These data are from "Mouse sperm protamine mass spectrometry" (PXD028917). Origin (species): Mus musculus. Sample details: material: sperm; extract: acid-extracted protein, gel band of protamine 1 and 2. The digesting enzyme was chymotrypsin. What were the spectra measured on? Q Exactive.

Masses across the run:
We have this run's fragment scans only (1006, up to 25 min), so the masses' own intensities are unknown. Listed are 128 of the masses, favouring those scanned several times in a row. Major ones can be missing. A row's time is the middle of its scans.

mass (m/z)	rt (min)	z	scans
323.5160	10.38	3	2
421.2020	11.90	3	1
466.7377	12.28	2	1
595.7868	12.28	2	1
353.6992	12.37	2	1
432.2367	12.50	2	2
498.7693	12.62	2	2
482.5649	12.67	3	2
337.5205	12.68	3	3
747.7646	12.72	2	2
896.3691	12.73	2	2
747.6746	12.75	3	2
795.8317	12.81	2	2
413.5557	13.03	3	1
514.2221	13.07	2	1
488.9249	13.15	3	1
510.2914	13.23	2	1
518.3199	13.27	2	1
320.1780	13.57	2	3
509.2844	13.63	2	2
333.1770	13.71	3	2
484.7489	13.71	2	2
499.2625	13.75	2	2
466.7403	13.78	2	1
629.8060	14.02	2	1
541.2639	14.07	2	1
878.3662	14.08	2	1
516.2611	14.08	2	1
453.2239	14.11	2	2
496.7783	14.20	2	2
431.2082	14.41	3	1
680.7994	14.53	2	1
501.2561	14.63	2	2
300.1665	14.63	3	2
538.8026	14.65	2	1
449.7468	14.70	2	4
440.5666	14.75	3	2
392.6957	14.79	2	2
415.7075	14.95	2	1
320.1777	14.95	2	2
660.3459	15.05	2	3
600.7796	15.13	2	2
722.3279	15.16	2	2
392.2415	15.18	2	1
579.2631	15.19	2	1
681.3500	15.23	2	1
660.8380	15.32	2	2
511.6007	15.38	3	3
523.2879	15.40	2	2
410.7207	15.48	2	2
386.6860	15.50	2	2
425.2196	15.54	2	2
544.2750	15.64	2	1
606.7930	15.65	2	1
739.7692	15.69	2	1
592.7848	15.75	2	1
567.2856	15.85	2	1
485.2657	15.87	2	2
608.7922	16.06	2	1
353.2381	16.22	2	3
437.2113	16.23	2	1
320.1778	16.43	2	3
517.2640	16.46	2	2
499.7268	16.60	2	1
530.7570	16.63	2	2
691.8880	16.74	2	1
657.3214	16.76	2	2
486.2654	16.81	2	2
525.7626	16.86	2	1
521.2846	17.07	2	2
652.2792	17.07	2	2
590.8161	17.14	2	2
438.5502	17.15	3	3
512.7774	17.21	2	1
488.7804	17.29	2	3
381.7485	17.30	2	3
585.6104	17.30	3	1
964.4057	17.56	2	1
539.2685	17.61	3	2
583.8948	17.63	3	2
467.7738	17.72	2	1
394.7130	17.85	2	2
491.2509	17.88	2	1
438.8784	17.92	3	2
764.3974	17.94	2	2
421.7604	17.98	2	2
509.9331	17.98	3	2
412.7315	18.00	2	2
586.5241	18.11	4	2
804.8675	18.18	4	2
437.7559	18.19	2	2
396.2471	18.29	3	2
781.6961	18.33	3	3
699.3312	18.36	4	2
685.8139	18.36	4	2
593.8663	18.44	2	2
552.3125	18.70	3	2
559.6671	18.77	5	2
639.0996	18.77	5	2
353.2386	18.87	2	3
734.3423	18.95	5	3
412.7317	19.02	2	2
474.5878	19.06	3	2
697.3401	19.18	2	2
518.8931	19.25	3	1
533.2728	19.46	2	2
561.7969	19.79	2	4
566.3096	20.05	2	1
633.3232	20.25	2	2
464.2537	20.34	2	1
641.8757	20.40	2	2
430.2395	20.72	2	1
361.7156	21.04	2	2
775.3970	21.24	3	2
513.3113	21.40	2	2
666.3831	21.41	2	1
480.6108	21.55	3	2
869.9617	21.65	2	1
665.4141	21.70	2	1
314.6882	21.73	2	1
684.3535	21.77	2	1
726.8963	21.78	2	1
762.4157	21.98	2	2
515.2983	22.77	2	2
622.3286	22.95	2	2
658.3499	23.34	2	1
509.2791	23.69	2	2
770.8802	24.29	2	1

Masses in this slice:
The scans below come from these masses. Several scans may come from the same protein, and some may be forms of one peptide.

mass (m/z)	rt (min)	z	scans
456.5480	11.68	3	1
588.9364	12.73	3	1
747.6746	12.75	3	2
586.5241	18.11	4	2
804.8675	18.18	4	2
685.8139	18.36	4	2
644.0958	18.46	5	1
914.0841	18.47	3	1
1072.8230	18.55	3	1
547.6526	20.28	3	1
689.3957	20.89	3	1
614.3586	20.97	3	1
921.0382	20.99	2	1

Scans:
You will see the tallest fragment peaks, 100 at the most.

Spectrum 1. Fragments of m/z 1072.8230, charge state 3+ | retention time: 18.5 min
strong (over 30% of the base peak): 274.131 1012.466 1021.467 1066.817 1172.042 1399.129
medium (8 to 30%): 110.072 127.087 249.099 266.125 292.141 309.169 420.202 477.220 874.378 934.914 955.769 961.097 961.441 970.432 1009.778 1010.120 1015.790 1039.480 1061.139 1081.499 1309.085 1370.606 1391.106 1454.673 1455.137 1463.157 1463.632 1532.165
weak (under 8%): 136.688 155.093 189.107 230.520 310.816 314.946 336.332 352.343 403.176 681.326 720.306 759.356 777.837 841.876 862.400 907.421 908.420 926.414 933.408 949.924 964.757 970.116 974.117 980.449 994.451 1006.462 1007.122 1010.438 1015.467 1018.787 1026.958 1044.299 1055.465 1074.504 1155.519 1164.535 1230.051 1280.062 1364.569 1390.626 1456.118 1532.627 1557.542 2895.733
Peak labels: 681.33 -> y5, 907.42 -> y7 +PE, 994.45 -> y8 +S, 1164.54 -> y10 +GL, 1172.04 -> y20^2, 1370.61 -> y24^2, 1399.13 -> y25^2 +G, 1463.16 -> y26^2 +Q, 1021.47 -> y27^3 +H, 292.14 -> b3 +GPH, 420.20 -> b4 +Q, 477.22 -> b5 +G, 759.36 -> b8 +PGQ, 874.38 -> b9 +D, 777.84 -> b14^2, 841.88 -> b15^2 +Q, 1026.96 -> b19^2, 1055.47 -> b20^2 +G, 1155.52 -> b22^2 +LS, 1390.63 -> y25-NH3^2, 274.13 -> b3-H2O, 403.18 -> b4-NH3, 127.09 -> a2, 1066.82 -> precursor-H2O^3, 110.07 -> imm H, 908.42 -> y7 isotope
Suggested sequence: GPHQGPGQDHEREEQGQGQGLSPERVEDY
Probability: 90%

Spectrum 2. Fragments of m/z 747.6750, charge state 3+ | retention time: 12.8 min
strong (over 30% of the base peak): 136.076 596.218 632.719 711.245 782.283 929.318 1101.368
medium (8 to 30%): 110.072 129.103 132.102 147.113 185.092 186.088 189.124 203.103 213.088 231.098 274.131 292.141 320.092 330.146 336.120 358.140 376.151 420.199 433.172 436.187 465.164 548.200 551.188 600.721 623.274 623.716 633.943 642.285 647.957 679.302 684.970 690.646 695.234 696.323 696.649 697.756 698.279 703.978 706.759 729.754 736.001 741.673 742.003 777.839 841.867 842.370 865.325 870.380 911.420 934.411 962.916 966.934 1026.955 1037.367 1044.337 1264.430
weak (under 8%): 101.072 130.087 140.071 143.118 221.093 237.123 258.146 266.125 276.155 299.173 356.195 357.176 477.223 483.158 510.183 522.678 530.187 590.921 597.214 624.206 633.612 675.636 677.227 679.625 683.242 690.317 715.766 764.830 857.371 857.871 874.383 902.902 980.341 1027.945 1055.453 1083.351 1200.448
Against scan 1, the neutral mass is about 975.44 Da lighter. Recurring here: scan 1's b3, b4, b5, b9, b14^2, b15^2, b19^2 and b20^2. Moved by the same mass, divided by the ion's charge: scan 1's y25^2 to 911.42 (y17^2 here).
Peak labels: 132.10 -> y1 +L, 189.12 -> y2 +G, 911.42 -> y17^2, 292.14 -> b3 +GPH, 420.20 -> b4 +Q, 477.22 -> b5 +G, 874.38 -> b9, 777.84 -> b14^2, 841.87 -> b15^2 +Q, 870.38 -> b16^2 +G, 934.41 -> b17^2 +Q, 962.92 -> b18^2 +G, 1026.96 -> b19^2 +Q, 1055.45 -> b20^2 +G, 299.17 -> y3-H2O, 356.20 -> y4-H2O, 357.18 -> y4-NH3, 902.90 -> y17-NH3^2, 966.93 -> y18-NH3^2, 274.13 -> b3-H2O, 741.67 -> precursor-H2O^3, 742.00 -> precursor-NH3^3, 101.07 -> imm Q, 110.07 -> imm H, 842.37 -> b15^2 isotope
Suggested sequence: GPHQGPGQDHEREEQGQGQGL
Probability: 99%

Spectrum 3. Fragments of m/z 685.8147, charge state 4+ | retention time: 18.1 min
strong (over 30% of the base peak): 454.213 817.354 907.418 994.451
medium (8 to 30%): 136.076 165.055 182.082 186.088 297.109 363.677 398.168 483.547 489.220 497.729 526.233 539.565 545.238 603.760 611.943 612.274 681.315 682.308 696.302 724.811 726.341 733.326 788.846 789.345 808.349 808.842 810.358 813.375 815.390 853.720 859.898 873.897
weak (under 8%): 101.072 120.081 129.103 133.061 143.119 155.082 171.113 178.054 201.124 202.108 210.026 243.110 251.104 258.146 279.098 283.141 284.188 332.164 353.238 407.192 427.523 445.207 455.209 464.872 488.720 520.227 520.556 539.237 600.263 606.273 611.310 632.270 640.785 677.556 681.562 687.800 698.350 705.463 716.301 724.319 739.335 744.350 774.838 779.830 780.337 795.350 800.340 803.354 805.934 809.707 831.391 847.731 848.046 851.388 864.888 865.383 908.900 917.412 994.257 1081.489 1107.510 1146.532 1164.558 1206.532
Against scan 1, this peptide measures about 476.22 Da lighter. Shared peaks include scan 1's y5, y7, y8 and y10. Moved by the same mass, divided by the ion's charge: that scan's b8 to 283.14 (b3 here), b9 to 398.17 (b4 here), b15^2 to 603.76 (b10^2 here), b19^2 to 788.85 (b14^2 here), b20^2 to 817.35 (b15^2 here).
Peak labels: 182.08 -> y1 +Y, 297.11 -> y2 +D, 681.32 -> y5 +RVE, 810.36 -> y6 +E, 907.42 -> y7 +P, 454.21 -> y7^2, 994.45 -> y8 +S, 497.73 -> y8^2, 1164.56 -> y10 +GL, 155.08 -> b2 +PG, 283.14 -> b3 +Q, 398.17 -> b4 +D, 1206.53 -> b10, 603.76 -> b10^2, 632.27 -> b11^2 +G, 696.30 -> b12^2 +Q, 724.81 -> b13^2 +G, 483.55 -> b13^3, 788.85 -> b14^2 +Q, 526.23 -> b14^3, 817.35 -> b15^2 +G, 545.24 -> b15^3, 873.90 -> b16^2 +L, 917.41 -> b17^2 +S, 611.94 -> b17^3, 815.39 -> b22^3, 853.72 -> b23^3 +D, 279.10 -> y2-H2O, 332.16 -> y5-H2O^2, 445.21 -> y7-H2O^2, 488.72 -> y8-H2O^2, 489.22 -> y8-NH3^2, 1146.53 -> y10-H2O, 803.35 -> b7-NH3, 716.30 -> b13-NH3^2, 779.83 -> b14-H2O^2, 780.34 -> b14-NH3^2, 808.35 -> b15-H2O^2, 808.84 -> b15-NH3^2, 864.89 -> b16-H2O^2, 865.38 -> b16-NH3^2, 908.90 -> b17-NH3^2, 681.56 -> precursor-NH3^4, 143.12 -> internal GL-CO, 171.11 -> internal GL, 186.09 -> internal GQ, 201.12 -> internal LS, 243.11 -> internal GQG, 258.15 -> internal GLS, 726.34 -> internal PERVED, 101.07 -> imm Q, 136.08 -> imm Y, 612.27 -> b17^3 isotope, 789.35 -> b14^2 isotope
Suggested sequence: PGQDHEREEQGQGQGLSPERVEDY
Probability: 99%

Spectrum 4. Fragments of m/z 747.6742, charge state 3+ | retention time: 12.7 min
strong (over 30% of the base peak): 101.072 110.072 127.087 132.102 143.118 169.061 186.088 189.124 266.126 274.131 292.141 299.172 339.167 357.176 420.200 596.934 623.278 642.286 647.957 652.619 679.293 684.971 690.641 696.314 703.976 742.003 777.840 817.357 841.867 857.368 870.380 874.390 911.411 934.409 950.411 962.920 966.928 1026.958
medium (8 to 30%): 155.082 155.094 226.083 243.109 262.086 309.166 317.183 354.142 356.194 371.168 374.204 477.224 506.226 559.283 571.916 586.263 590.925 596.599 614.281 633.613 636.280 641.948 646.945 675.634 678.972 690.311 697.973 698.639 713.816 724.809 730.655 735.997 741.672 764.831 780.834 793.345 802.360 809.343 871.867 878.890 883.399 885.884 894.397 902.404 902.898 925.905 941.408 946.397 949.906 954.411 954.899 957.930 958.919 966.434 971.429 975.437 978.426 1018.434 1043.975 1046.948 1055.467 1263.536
Same precursor as scan 2 and at about the same time. Recurring here: scan 2's b16^2, b17^2, b18^2, b19^2, b20^2, y1, y2 and y17^2.
Peak labels: 132.10 -> y1 +L, 189.12 -> y2 +G, 317.18 -> y3 +Q, 374.20 -> y4 +G, 559.28 -> y6 +GQ, 911.41 -> y17^2, 975.44 -> y18^2 +Q, 1043.98 -> y19^2 +H, 696.31 -> y19^3, 155.08 -> b2 +GP, 292.14 -> b3 +H, 420.20 -> b4 +Q, 477.22 -> b5 +G, 874.39 -> b9, 506.23 -> b10^2 +H, 777.84 -> b14^2, 841.87 -> b15^2 +Q, 870.38 -> b16^2 +G, 934.41 -> b17^2 +Q, 962.92 -> b18^2 +G, 1026.96 -> b19^2 +Q, 1055.47 -> b20^2 +G, 299.17 -> y3-H2O, 356.19 -> y4-H2O, 357.18 -> y4-NH3, 902.40 -> y17-H2O^2, 902.90 -> y17-NH3^2, 966.43 -> y18-H2O^2, 966.93 -> y18-NH3^2, 274.13 -> b3-H2O, 925.91 -> b17-NH3^2, 954.41 -> b18-NH3^2, 1018.43 -> b19-NH3^2, 1046.95 -> b20-NH3^2, 127.09 -> a2, 741.67 -> precursor-H2O^3, 742.00 -> precursor-NH3^3, 186.09 -> internal QG, 243.11 -> internal GQG, 266.13 -> internal HQ, 371.17 -> internal QGQG, 101.07 -> imm Q, 110.07 -> imm H
Suggested sequence: GPHQGPGQDHEREEQGQGQGL
Probability: 99%

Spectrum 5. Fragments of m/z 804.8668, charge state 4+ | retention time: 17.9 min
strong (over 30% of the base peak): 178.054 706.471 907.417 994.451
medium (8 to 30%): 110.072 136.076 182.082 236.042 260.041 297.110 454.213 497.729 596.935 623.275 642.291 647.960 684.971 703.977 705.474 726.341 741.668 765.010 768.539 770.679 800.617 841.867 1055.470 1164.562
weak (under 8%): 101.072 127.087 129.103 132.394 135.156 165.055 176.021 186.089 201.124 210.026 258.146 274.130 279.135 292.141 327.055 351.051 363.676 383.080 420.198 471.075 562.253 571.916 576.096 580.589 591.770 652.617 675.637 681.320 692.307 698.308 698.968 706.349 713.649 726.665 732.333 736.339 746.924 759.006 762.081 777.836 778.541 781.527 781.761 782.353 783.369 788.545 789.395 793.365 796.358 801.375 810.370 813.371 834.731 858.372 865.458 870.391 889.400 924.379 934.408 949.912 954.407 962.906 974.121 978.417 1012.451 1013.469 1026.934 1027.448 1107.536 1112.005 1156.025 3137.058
Same neutral mass as scan 1, in a different charge state. The peaks in common include scan 1's b3, b4, b14^2, b15^2, b20^2, y5, y7 and y8.
Peak labels: 182.08 -> y1 +Y, 297.11 -> y2 +D, 681.32 -> y5 +RVE, 810.37 -> y6 +E, 907.42 -> y7 +P, 454.21 -> y7^2, 994.45 -> y8 +S, 497.73 -> y8^2, 1107.54 -> y9 +L, 1164.56 -> y10 +G, 292.14 -> b3 +GPH, 420.20 -> b4 +Q, 777.84 -> b14^2, 841.87 -> b15^2 +Q, 870.39 -> b16^2 +G, 580.59 -> b16^3, 934.41 -> b17^2 +Q, 623.28 -> b17^3, 962.91 -> b18^2 +G, 642.29 -> b18^3, 1026.93 -> b19^2 +Q, 684.97 -> b19^3, 1055.47 -> b20^2 +G, 703.98 -> b20^3, 1112.01 -> b21^2 +L, 741.67 -> b21^3, 770.68 -> b22^3 +S, 974.12 -> b27^3, 1012.45 -> b28^3 +D, 889.40 -> y7-H2O, 274.13 -> b3-H2O, 954.41 -> b18-NH3^2, 127.09 -> a2, 800.62 -> precursor-NH3^4, 186.09 -> internal QG, 201.12 -> internal LS, 258.15 -> internal GLS, 726.34 -> internal PERVED, 101.07 -> imm Q, 110.07 -> imm H, 136.08 -> imm Y
Suggested sequence: GPHQGPGQDHEREEQGQGQGLSPERVEDY
Probability: 99%

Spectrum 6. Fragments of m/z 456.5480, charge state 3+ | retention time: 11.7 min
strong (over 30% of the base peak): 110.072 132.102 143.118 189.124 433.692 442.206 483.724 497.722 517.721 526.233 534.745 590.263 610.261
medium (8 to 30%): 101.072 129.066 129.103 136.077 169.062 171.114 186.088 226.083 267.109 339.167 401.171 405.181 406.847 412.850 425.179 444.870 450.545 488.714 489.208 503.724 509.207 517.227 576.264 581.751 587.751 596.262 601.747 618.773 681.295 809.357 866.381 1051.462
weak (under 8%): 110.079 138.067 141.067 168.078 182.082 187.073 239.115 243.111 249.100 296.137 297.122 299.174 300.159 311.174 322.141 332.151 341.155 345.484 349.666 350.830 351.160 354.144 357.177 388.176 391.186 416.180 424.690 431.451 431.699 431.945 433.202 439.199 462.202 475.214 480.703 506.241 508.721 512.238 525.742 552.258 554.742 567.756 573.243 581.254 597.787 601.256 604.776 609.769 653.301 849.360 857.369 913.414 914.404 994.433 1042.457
Compared with scan 4, the neutral mass is about 873.38 Da lighter. Recurring here: that scan's y1 and y2. Shifted by that mass, divided by the ion's charge: scan 4's b14^2 to 341.16 (b5^2 here), b15^2 to 405.18 (b6^2 here), b16^2 to 433.69 (b7^2 here), b17^2 to 497.72 (b8^2 here), b18^2 to 526.23 (b9^2 here).
Peak labels: 132.10 -> y1 +L, 189.12 -> y2 +G, 267.11 -> b2 +HE, 552.26 -> b4 +RE, 681.30 -> b5 +E, 341.16 -> b5^2, 809.36 -> b6 +Q, 405.18 -> b6^2, 866.38 -> b7 +G, 433.69 -> b7^2, 994.43 -> b8 +Q, 497.72 -> b8^2, 1051.46 -> b9 +G, 526.23 -> b9^2, 590.26 -> b10^2 +Q, 618.77 -> b11^2 +G, 171.11 -> y2-H2O, 299.17 -> y3-H2O, 300.16 -> y3-NH3, 357.18 -> y4-NH3, 249.10 -> b2-H2O, 332.15 -> b5-H2O^2, 424.69 -> b7-H2O^2, 425.18 -> b7-NH3^2, 488.71 -> b8-H2O^2, 489.21 -> b8-NH3^2, 517.23 -> b9-H2O^2, 517.72 -> b9-NH3^2, 581.25 -> b10-H2O^2, 581.75 -> b10-NH3^2, 609.77 -> b11-H2O^2, 610.26 -> b11-NH3^2, 239.12 -> a2, 653.30 -> a5, 450.55 -> precursor-H2O^3, 186.09 -> internal QG, 243.11 -> internal GQG, 101.07 -> imm Q, 110.07 -> imm H
Suggested sequence: HEREEQGQGQGL
Probability: 99%

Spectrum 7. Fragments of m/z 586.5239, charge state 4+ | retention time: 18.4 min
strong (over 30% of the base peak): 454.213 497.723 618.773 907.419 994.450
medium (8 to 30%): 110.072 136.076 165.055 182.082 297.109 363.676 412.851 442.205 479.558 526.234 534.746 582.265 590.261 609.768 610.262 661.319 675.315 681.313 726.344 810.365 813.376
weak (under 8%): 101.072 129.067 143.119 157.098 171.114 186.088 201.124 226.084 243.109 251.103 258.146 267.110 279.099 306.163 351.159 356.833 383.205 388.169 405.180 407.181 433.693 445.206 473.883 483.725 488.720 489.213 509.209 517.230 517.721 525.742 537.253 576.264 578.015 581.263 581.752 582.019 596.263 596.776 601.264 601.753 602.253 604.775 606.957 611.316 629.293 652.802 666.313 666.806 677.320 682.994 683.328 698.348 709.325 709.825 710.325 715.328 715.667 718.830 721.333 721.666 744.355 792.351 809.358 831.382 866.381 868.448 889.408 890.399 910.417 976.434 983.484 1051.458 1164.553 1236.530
Compared with scan 3, the neutral mass is about 397.16 Da lighter. Shared peaks include scan 3's y1, y2, y6, y7, y7^2 and y10. Moved by the same mass, divided by the ion's charge: that scan's b10 to 809.36 (b6 here), b10^2 to 405.18 (b6^2 here), b11^2 to 433.69 (b7^2 here), b12^2 to 497.72 (b8^2 here), b13^2 to 526.23 (b9^2 here).
Peak labels: 182.08 -> y1 +Y, 297.11 -> y2 +D, 810.37 -> y6, 907.42 -> y7 +P, 454.21 -> y7^2, 1164.55 -> y10 +GLS, 267.11 -> b2 +HE, 809.36 -> b6, 405.18 -> b6^2, 866.38 -> b7 +G, 433.69 -> b7^2, 497.72 -> b8^2 +Q, 1051.46 -> b9 +G, 526.23 -> b9^2, 351.16 -> b9^3, 590.26 -> b10^2 +Q, 1236.53 -> b11 +G, 618.77 -> b11^2, 412.85 -> b11^3, 675.32 -> b12^2 +L, 718.83 -> b13^2 +S, 479.56 -> b13^3, 606.96 -> b16^3 +PER, 682.99 -> b18^3 +VE, 721.33 -> b19^3 +D, 279.10 -> y2-H2O, 792.35 -> y6-H2O, 889.41 -> y7-H2O, 890.40 -> y7-NH3, 445.21 -> y7-H2O^2, 976.43 -> b8-H2O, 488.72 -> b8-H2O^2, 489.21 -> b8-NH3^2, 517.23 -> b9-H2O^2, 517.72 -> b9-NH3^2, 581.26 -> b10-H2O^2, 581.75 -> b10-NH3^2, 609.77 -> b11-H2O^2, 610.26 -> b11-NH3^2, 666.31 -> b12-H2O^2, 666.81 -> b12-NH3^2, 709.83 -> b13-H2O^2, 710.33 -> b13-NH3^2, 582.02 -> precursor-H2O^4, 582.27 -> precursor-NH3^4, 143.12 -> internal GL-CO, 171.11 -> internal GL, 186.09 -> internal QG, 201.12 -> internal LS, 243.11 -> internal GQG, 258.15 -> internal GLS, 383.21 -> internal PER, 611.32 -> internal PERVE, 726.34 -> internal PERVED, 101.07 -> imm Q, 110.07 -> imm H, 136.08 -> imm Y, 683.33 -> b18^3 isotope, 721.67 -> b19^3 isotope
Suggested sequence: HEREEQGQGQGLSPERVEDY
Probability: 99%

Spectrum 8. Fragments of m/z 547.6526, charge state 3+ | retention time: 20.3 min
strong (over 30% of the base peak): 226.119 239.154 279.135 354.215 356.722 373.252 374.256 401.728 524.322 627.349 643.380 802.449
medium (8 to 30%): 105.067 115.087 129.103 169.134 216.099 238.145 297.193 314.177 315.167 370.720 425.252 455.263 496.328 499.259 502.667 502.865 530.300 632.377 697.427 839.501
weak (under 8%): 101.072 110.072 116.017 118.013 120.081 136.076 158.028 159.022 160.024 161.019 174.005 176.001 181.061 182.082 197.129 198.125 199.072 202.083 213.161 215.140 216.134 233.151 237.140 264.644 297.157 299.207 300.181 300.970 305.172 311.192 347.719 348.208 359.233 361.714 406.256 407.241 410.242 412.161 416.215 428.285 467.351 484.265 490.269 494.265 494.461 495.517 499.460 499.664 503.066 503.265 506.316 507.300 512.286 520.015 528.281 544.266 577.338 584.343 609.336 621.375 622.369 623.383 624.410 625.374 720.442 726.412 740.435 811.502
Peak labels: 182.08 -> y1 +Y, 279.14 -> y2 +P, 577.34 -> y5 +KAV, 802.45 -> y7 +PQ, 401.73 -> y7^2, 216.10 -> b2 +SQ, 530.30 -> b5 +SKV, 643.38 -> b6 +L, 740.44 -> b7 +P, 370.72 -> b7^2, 839.50 -> b8 +V, 632.38 -> b12^2, 199.07 -> b2-NH3, 512.29 -> b5-H2O, 625.37 -> b6-H2O, 361.71 -> b7-H2O^2, 811.50 -> a8, 299.21 -> internal KAV, 354.22 -> internal PQK, 425.25 -> internal PQKA, 428.29 -> internal SKVL, 524.32 -> internal PQKAV, 621.38 -> internal PVPQKA, 101.07 -> imm Q, 136.08 -> imm Y
Suggested sequence: SQSKVLPVPQKAVPY
Probability: 99%

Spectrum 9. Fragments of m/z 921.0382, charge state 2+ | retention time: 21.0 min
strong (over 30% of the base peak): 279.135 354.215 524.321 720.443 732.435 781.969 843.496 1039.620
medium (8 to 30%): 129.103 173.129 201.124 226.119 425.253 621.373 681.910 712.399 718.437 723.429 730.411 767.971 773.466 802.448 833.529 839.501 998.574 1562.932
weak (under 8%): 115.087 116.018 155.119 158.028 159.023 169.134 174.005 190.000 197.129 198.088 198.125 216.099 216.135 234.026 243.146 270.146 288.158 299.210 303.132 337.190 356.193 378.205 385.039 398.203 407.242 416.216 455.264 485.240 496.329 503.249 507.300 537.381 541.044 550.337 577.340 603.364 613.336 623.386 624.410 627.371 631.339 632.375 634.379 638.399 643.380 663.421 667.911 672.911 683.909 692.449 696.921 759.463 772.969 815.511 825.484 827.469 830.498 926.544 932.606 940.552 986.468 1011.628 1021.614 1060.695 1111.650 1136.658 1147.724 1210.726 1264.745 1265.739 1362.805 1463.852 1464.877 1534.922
Against scan 8, the neutral mass is about 200.13 Da heavier. The peaks in common include that scan's y2, y5 and y7. Shifted by that mass: scan 8's b2 to 416.22 (b4 here), b5 to 730.41 (b7 here), b6 to 843.50 (b8 here), b7 to 940.55 (b9 here), b8 to 1039.62 (b10 here).
Peak labels: 279.14 -> y2 +PY, 378.21 -> y3 +V, 577.34 -> y5 +KA, 802.45 -> y7 +PQ, 998.57 -> y9 +PV, 1111.65 -> y10 +L, 1210.73 -> y11 +V, 201.12 -> b2 +SL, 288.16 -> b3 +S, 416.22 -> b4 +Q, 503.25 -> b5 +S, 631.34 -> b6 +K, 730.41 -> b7 +V, 843.50 -> b8 +L, 940.55 -> b9 +P, 1039.62 -> b10 +V, 1136.66 -> b11 +P, 1264.75 -> b12 +Q, 696.92 -> b13^2 +K, 1463.85 -> b14 +A, 732.44 -> b14^2, 1562.93 -> b15 +V, 781.97 -> b15^2, 830.50 -> b16^2 +P, 270.15 -> b3-H2O, 398.20 -> b4-H2O, 485.24 -> b5-H2O, 613.34 -> b6-H2O, 712.40 -> b7-H2O, 825.48 -> b8-H2O, 1021.61 -> b10-H2O, 723.43 -> b14-H2O^2, 772.97 -> b15-H2O^2, 773.47 -> b15-NH3^2, 173.13 -> a2, 1011.63 -> a10, 169.13 -> internal PV-CO, 197.13 -> internal PV, 198.09 -> internal SQ-H2O, 198.13 -> internal PQ-CO, 216.10 -> internal SQ, 216.14 -> internal SK, 226.12 -> internal PQ, 299.21 -> internal KAV, 303.13 -> internal SQS, 354.22 -> internal PQK, 425.25 -> internal PQKA, 524.32 -> internal PQKAV, 550.34 -> internal PVPQK, 621.37 -> internal PVPQKA, 1265.74 -> b12 isotope
Suggested sequence: SLSQSKVLPVPQKAVPY
Probability: 99%

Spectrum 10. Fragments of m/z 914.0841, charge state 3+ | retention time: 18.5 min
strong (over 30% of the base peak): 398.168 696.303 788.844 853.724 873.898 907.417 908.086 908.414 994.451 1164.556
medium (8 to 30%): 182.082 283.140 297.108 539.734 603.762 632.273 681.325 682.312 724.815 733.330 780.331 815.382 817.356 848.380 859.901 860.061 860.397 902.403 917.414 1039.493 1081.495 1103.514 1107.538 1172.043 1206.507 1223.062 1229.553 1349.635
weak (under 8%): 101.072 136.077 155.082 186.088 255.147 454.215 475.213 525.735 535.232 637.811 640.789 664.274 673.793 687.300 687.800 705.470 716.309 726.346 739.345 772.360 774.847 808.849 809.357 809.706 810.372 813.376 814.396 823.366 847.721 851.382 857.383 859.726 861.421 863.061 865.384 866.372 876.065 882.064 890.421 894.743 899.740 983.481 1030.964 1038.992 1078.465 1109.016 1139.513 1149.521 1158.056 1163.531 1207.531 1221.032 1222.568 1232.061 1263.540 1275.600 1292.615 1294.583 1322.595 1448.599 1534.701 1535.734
The same neutral mass as scan 3, at another charge and at about the same time. Shared peaks include scan 3's y1, y2, y5, y6, y7, y7^2, y8 and y10.
Peak labels: 182.08 -> y1 +Y, 297.11 -> y2 +D, 681.33 -> y5 +RVE, 810.37 -> y6 +E, 907.42 -> y7 +P, 454.22 -> y7^2, 994.45 -> y8 +S, 1107.54 -> y9 +L, 1164.56 -> y10 +G, 1292.62 -> y11 +Q, 1349.64 -> y12 +G, 739.35 -> y13^2 +Q, 1534.70 -> y14 +G, 1038.99 -> y18^2, 1103.51 -> y19^2 +E, 1172.04 -> y20^2 +H, 1229.55 -> y21^2 +D, 155.08 -> b2 +PG, 283.14 -> b3 +Q, 398.17 -> b4 +D, 535.23 -> b5 +H, 664.27 -> b6 +E, 475.21 -> b8^2 +RE, 1078.47 -> b9 +E, 539.73 -> b9^2, 1206.51 -> b10 +Q, 603.76 -> b10^2, 1263.54 -> b11 +G, 632.27 -> b11^2, 696.30 -> b12^2 +Q, 724.82 -> b13^2 +G, 788.84 -> b14^2 +Q, 817.36 -> b15^2 +G, 873.90 -> b16^2 +L, 917.41 -> b17^2 +S, 1158.06 -> b21^2, 1222.57 -> b22^2 +E, 1275.60 -> y11-NH3, 637.81 -> y11-H2O^2, 1163.53 -> y20-NH3^2, 1221.03 -> y21-NH3^2, 687.30 -> b12-H2O^2, 687.80 -> b12-NH3^2, 716.31 -> b13-NH3^2, 780.33 -> b14-NH3^2, 808.85 -> b15-NH3^2, 865.38 -> b16-NH3^2, 1149.52 -> b21-NH3^2, 255.15 -> a3, 908.09 -> precursor-H2O^3, 908.41 -> precursor-NH3^3, 186.09 -> internal GQ, 726.35 -> internal PERVED, 101.07 -> imm Q, 136.08 -> imm Y, 809.36 -> b15-NH3^2 isotope, 1223.06 -> b22^2 isotope
Suggested sequence: PGQDHEREEQGQGQGLSPERVEDY
Probability: 99%

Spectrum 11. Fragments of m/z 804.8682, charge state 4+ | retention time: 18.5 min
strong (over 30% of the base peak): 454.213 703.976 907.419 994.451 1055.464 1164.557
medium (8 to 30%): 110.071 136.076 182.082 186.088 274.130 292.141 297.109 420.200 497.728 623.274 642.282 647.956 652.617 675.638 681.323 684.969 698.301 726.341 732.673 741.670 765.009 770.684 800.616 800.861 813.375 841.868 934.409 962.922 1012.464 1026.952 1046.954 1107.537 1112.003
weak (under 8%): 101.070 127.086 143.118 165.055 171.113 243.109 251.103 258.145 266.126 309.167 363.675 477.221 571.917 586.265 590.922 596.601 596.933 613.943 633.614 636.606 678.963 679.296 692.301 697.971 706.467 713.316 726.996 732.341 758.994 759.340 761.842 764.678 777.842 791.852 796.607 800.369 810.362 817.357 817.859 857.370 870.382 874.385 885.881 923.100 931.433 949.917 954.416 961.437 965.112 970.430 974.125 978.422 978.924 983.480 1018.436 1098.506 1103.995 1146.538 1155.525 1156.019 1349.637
The same neutral mass as scan 1, in a different charge state and at about the same time. Shared peaks include scan 1's b15^2, b19^2, b20^2, b22^2, y5, y7, y8 and y10.
Peak labels: 182.08 -> y1 +Y, 297.11 -> y2 +D, 681.32 -> y5 +RVE, 810.36 -> y6 +E, 907.42 -> y7 +P, 454.21 -> y7^2, 994.45 -> y8 +S, 497.73 -> y8^2, 1107.54 -> y9 +L, 1164.56 -> y10 +G, 1349.64 -> y12 +GQ, 292.14 -> b3 +GPH, 420.20 -> b4 +Q, 477.22 -> b5 +G, 874.39 -> b9, 713.32 -> b13^2, 777.84 -> b14^2 +E, 841.87 -> b15^2 +Q, 870.38 -> b16^2 +G, 934.41 -> b17^2 +Q, 623.27 -> b17^3, 962.92 -> b18^2 +G, 642.28 -> b18^3, 1026.95 -> b19^2 +Q, 684.97 -> b19^3, 1055.46 -> b20^2 +G, 703.98 -> b20^3, 1112.00 -> b21^2 +L, 741.67 -> b21^3, 1155.53 -> b22^2 +S, 770.68 -> b22^3, 974.13 -> b27^3, 1012.46 -> b28^3 +D, 1146.54 -> y10-H2O, 274.13 -> b3-H2O, 954.42 -> b18-NH3^2, 1018.44 -> b19-NH3^2, 1046.95 -> b20-NH3^2, 127.09 -> a2, 800.37 -> precursor-H2O^4, 800.62 -> precursor-NH3^4, 143.12 -> internal GL-CO, 171.11 -> internal GL, 186.09 -> internal QG, 243.11 -> internal GQG, 258.15 -> internal GLS, 266.13 -> internal HQ, 726.34 -> internal PERVED, 101.07 -> imm Q, 110.07 -> imm H, 136.08 -> imm Y, 800.86 -> precursor-NH3^4 isotope, 1156.02 -> b22^2 isotope
Suggested sequence: GPHQGPGQDHEREEQGQGQGLSPERVEDY
Probability: 99%

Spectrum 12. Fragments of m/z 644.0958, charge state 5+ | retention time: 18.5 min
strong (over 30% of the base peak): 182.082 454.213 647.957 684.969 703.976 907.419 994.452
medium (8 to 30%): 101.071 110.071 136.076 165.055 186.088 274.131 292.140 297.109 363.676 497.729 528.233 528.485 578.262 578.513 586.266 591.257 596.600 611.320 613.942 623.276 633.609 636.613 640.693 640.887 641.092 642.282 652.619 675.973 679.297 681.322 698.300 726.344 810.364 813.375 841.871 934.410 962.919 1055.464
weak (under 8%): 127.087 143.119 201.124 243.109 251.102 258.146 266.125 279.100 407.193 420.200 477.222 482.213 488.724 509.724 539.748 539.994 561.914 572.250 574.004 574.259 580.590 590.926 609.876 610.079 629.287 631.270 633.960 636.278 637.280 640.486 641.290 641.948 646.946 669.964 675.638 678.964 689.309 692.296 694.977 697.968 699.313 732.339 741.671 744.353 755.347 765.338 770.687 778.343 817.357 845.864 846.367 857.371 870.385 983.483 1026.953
Same neutral mass as scan 11, in a different charge state and at about the same time. Shared peaks include that scan's y1, y2, y5, y6, y7, y7^2, y8 and y8^2.
Peak labels: 182.08 -> y1 +Y, 297.11 -> y2 +D, 681.32 -> y5 +RVE, 810.36 -> y6 +E, 907.42 -> y7 +P, 454.21 -> y7^2, 994.45 -> y8 +S, 497.73 -> y8^2, 292.14 -> b3 +GPH, 420.20 -> b4 +Q, 477.22 -> b5 +G, 841.87 -> b15^2, 870.39 -> b16^2 +G, 580.59 -> b16^3, 934.41 -> b17^2 +Q, 623.28 -> b17^3, 962.92 -> b18^2 +G, 642.28 -> b18^3, 1026.95 -> b19^2 +Q, 684.97 -> b19^3, 1055.46 -> b20^2 +G, 703.98 -> b20^3, 741.67 -> b21^3 +L, 770.69 -> b22^3 +S, 279.10 -> y2-H2O, 488.72 -> y8-H2O^2, 274.13 -> b3-H2O, 127.09 -> a2, 640.49 -> precursor-H2O^5, 640.69 -> precursor-NH3^5, 186.09 -> internal QG, 201.12 -> internal LS, 243.11 -> internal GQG, 258.15 -> internal GLS, 266.13 -> internal HQ, 611.32 -> internal PERVE, 726.34 -> internal PERVED, 101.07 -> imm Q, 110.07 -> imm H, 136.08 -> imm Y
Suggested sequence: GPHQGPGQDHEREEQGQGQGLSPERVEDY
Probability: 99%

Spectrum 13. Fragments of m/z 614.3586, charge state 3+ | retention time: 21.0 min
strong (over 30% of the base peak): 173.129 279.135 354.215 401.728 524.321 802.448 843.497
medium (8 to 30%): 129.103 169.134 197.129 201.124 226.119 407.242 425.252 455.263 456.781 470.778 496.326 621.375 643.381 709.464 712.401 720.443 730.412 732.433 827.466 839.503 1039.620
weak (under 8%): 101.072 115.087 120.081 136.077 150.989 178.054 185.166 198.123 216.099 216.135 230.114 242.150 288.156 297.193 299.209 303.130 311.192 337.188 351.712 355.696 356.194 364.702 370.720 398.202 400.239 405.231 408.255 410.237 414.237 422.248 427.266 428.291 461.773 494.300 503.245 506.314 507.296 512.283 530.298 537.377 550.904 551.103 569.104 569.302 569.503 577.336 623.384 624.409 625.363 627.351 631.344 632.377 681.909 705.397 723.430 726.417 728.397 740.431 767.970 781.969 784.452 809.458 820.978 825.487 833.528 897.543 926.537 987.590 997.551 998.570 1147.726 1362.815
The same neutral mass as scan 9, in a different charge state and at about the same time. The peaks in common include scan 9's b8, b10, b14^2, b15^2, y2, y5, y7 and y9.
Peak labels: 279.14 -> y2 +PY, 577.34 -> y5 +KAV, 705.40 -> y6 +Q, 802.45 -> y7 +P, 401.73 -> y7^2, 998.57 -> y9 +PV, 820.98 -> y15^2, 201.12 -> b2 +SL, 288.16 -> b3 +S, 503.25 -> b5 +QS, 631.34 -> b6 +K, 730.41 -> b7 +V, 843.50 -> b8 +L, 422.25 -> b8^2, 470.78 -> b9^2 +P, 1039.62 -> b10 +V, 732.43 -> b14^2, 781.97 -> b15^2 +V, 398.20 -> b4-H2O, 712.40 -> b7-H2O, 825.49 -> b8-H2O, 461.77 -> b9-H2O^2, 723.43 -> b14-H2O^2, 173.13 -> a2, 169.13 -> internal PV-CO, 197.13 -> internal PV, 198.12 -> internal PQ-CO, 216.10 -> internal SQ, 216.14 -> internal SK, 226.12 -> internal PQ, 299.21 -> internal KAV, 303.13 -> internal SQS, 354.22 -> internal PQK, 425.25 -> internal PQKA, 427.27 -> internal QKAV, 428.29 -> internal SKVL, 524.32 -> internal PQKAV, 621.38 -> internal PVPQKA, 101.07 -> imm Q, 136.08 -> imm Y
Suggested sequence: SLSQSKVLPVPQKAVPY
Probability: 99%

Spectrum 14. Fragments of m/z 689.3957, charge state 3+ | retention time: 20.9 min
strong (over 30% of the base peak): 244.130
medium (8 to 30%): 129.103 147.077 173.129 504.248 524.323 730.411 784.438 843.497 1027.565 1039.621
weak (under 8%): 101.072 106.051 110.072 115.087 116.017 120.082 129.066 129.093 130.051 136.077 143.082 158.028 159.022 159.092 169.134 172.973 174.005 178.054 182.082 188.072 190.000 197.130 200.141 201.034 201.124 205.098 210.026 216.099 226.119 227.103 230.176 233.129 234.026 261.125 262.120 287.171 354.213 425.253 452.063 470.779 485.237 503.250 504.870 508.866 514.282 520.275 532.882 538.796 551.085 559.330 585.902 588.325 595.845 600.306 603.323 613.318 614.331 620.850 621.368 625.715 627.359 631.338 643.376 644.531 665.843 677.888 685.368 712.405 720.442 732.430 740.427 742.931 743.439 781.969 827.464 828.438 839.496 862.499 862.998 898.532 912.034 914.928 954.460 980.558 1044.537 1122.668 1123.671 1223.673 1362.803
Against scan 9, this peptide measures about 225.10 Da heavier. Shared peaks include that scan's b2, b5, b6, b7, b8, b10, b14^2 and b15^2. Moved by the same mass: scan 9's y2 to 504.25 (y4 here), y3 to 603.32 (y5 here), y7 to 1027.57 (y9 here), y9 to 1223.67 (y11 here).
Peak labels: 147.08 -> y1 +Q, 244.13 -> y2 +P, 504.25 -> y4 +PY, 603.32 -> y5 +V, 1027.57 -> y9, 514.28 -> y9^2, 1223.67 -> y11 +PV, 201.12 -> b2 +SL, 503.25 -> b5 +SQS, 631.34 -> b6 +K, 730.41 -> b7 +V, 843.50 -> b8 +L, 470.78 -> b9^2 +P, 1039.62 -> b10 +V, 732.43 -> b14^2, 781.97 -> b15^2 +V, 912.03 -> b17^2 +PY, 129.07 -> y1-H2O, 130.05 -> y1-NH3, 226.12 -> y2-H2O, 227.10 -> y2-NH3, 485.24 -> b5-H2O, 712.41 -> b7-H2O, 173.13 -> a2, 169.13 -> internal PV-CO, 197.13 -> internal PV, 200.14 -> internal KA, 216.10 -> internal SQ, 233.13 -> internal PY-CO, 261.13 -> internal PY, 354.21 -> internal PQK, 425.25 -> internal PQKA, 524.32 -> internal PQKAV, 101.07 -> imm Q, 136.08 -> imm Y
Suggested sequence: SLSQSKVLPVPQKAVPYPQ
Probability: 99%

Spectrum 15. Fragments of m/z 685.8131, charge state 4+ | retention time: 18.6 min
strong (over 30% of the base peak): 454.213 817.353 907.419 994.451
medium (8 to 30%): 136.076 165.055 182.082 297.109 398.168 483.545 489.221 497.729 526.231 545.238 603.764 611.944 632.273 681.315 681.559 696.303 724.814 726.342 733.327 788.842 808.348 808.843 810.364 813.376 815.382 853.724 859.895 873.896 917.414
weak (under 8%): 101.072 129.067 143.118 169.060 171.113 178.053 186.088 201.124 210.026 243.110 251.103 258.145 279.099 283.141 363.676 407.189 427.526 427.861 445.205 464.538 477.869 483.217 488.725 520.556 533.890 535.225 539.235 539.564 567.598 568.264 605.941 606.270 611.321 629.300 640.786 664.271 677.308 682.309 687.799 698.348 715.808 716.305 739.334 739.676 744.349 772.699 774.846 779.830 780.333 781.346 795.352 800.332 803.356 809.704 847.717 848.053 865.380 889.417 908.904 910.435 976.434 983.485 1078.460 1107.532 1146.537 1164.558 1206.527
The same precursor as scan 3. Recurring here: that scan's y1, y2, y6, y7, y7^2, y8, y8^2 and y10.
Peak labels: 182.08 -> y1 +Y, 297.11 -> y2 +D, 810.36 -> y6, 907.42 -> y7 +P, 454.21 -> y7^2, 994.45 -> y8 +S, 497.73 -> y8^2, 1107.53 -> y9 +L, 1164.56 -> y10 +G, 283.14 -> b3 +PGQ, 398.17 -> b4 +D, 535.23 -> b5 +H, 664.27 -> b6 +E, 1078.46 -> b9 +REE, 1206.53 -> b10 +Q, 603.76 -> b10^2, 632.27 -> b11^2 +G, 696.30 -> b12^2 +Q, 464.54 -> b12^3, 724.81 -> b13^2 +G, 483.55 -> b13^3, 788.84 -> b14^2 +Q, 526.23 -> b14^3, 817.35 -> b15^2 +G, 545.24 -> b15^3, 873.90 -> b16^2 +L, 917.41 -> b17^2 +S, 611.94 -> b17^3, 815.38 -> b22^3, 853.72 -> b23^3 +D, 279.10 -> y2-H2O, 889.42 -> y7-H2O, 445.21 -> y7-H2O^2, 976.43 -> y8-H2O, 488.73 -> y8-H2O^2, 489.22 -> y8-NH3^2, 1146.54 -> y10-H2O, 715.81 -> b13-H2O^2, 716.31 -> b13-NH3^2, 780.33 -> b14-NH3^2, 808.35 -> b15-H2O^2, 808.84 -> b15-NH3^2, 865.38 -> b16-NH3^2, 908.90 -> b17-NH3^2, 681.56 -> precursor-NH3^4, 143.12 -> internal GL-CO, 171.11 -> internal GL, 186.09 -> internal GQ, 201.12 -> internal LS, 243.11 -> internal GQG, 258.15 -> internal GLS, 611.32 -> internal PERVE, 726.34 -> internal PERVED, 101.07 -> imm Q, 136.08 -> imm Y
Suggested sequence: PGQDHEREEQGQGQGLSPERVEDY
Probability: 99%

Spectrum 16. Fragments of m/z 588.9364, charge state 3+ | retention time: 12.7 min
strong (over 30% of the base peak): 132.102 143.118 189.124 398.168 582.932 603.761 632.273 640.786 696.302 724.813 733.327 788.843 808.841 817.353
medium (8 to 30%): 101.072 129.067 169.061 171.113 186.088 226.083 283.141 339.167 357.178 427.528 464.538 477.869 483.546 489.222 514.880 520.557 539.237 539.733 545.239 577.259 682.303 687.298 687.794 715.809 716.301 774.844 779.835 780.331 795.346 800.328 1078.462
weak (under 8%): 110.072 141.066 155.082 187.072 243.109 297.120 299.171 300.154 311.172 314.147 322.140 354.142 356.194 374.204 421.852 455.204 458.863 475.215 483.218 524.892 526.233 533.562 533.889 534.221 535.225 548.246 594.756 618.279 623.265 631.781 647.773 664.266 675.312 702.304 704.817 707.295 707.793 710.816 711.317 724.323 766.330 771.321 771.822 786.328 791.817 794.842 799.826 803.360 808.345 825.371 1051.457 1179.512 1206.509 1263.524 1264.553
Compared with scan 6, this peptide measures about 397.17 Da heavier. Shared peaks include that scan's y1 and y2. Moved by the same mass, divided by the ion's charge: that scan's b2 to 664.27 (b6 here), b5 to 1078.46 (b9 here), b5^2 to 539.73 (b9^2 here), b6 to 1206.51 (b10 here), b6^2 to 603.76 (b10^2 here).
Peak labels: 132.10 -> y1 +L, 189.12 -> y2 +G, 374.20 -> y4 +GQ, 155.08 -> b2 +PG, 283.14 -> b3 +Q, 398.17 -> b4 +D, 535.23 -> b5 +H, 664.27 -> b6 +E, 475.22 -> b8^2 +RE, 1078.46 -> b9 +E, 539.73 -> b9^2, 1206.51 -> b10 +Q, 603.76 -> b10^2, 632.27 -> b11^2 +G, 696.30 -> b12^2 +Q, 724.81 -> b13^2 +G, 788.84 -> b14^2 +Q, 817.35 -> b15^2 +G, 171.11 -> y2-H2O, 299.17 -> y3-H2O, 300.15 -> y3-NH3, 356.19 -> y4-H2O, 357.18 -> y4-NH3, 675.31 -> y12-H2O^2, 733.33 -> y13-NH3^2, 825.37 -> y15-H2O^2, 594.76 -> b10-H2O^2, 623.27 -> b11-H2O^2, 687.30 -> b12-H2O^2, 687.79 -> b12-NH3^2, 715.81 -> b13-H2O^2, 716.30 -> b13-NH3^2, 779.84 -> b14-H2O^2, 780.33 -> b14-NH3^2, 808.35 -> b15-H2O^2, 808.84 -> b15-NH3^2, 582.93 -> precursor-H2O^3, 186.09 -> internal GQ, 243.11 -> internal GQG, 314.15 -> internal QGQ, 101.07 -> imm Q, 110.07 -> imm H
Suggested sequence: PGQDHEREEQGQGQGL
Probability: 99%

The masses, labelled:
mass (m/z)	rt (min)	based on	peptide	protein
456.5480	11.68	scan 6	HEREEQGQGQGL	Prm2
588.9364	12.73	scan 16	PGQDHEREEQGQGQGL	Prm2
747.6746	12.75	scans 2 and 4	GPHQGPGQDHEREEQGQGQGL	Prm2
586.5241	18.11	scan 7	HEREEQGQGQGLSPERVEDY	Prm2
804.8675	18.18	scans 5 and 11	GPHQGPGQDHEREEQGQGQGLSPERVEDY	Prm2
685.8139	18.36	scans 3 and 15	PGQDHEREEQGQGQGLSPERVEDY	Prm2
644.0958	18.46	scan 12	GPHQGPGQDHEREEQGQGQGLSPERVEDY	Prm2
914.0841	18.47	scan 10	PGQDHEREEQGQGQGLSPERVEDY	Prm2
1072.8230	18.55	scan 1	GPHQGPGQDHEREEQGQGQGLSPERVEDY	Prm2
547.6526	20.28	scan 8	SQSKVLPVPQKAVPY	CSN2 of Bos taurus, a contaminant
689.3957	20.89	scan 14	SLSQSKVLPVPQKAVPYPQ	CSN2 of Bos taurus, a contaminant
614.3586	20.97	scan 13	SLSQSKVLPVPQKAVPY	CSN2 of Bos taurus, a contaminant
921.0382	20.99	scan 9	SLSQSKVLPVPQKAVPY	CSN2 of Bos taurus, a contaminant

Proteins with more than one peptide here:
- Scans 1, 2, 3, 4, 5, 6, 7, 10, 11, 12, 15 and 16: 6 peptides of Protamine-2 (Prm2, P07978). These scans cover residues 12-40 of its 107 residues.
- Scans 8, 9, 13 and 14: 3 peptides of Beta-casein (CSN2, P02666, Bos taurus), a common contaminant. These scans cover residues 179-197 of its 224 residues.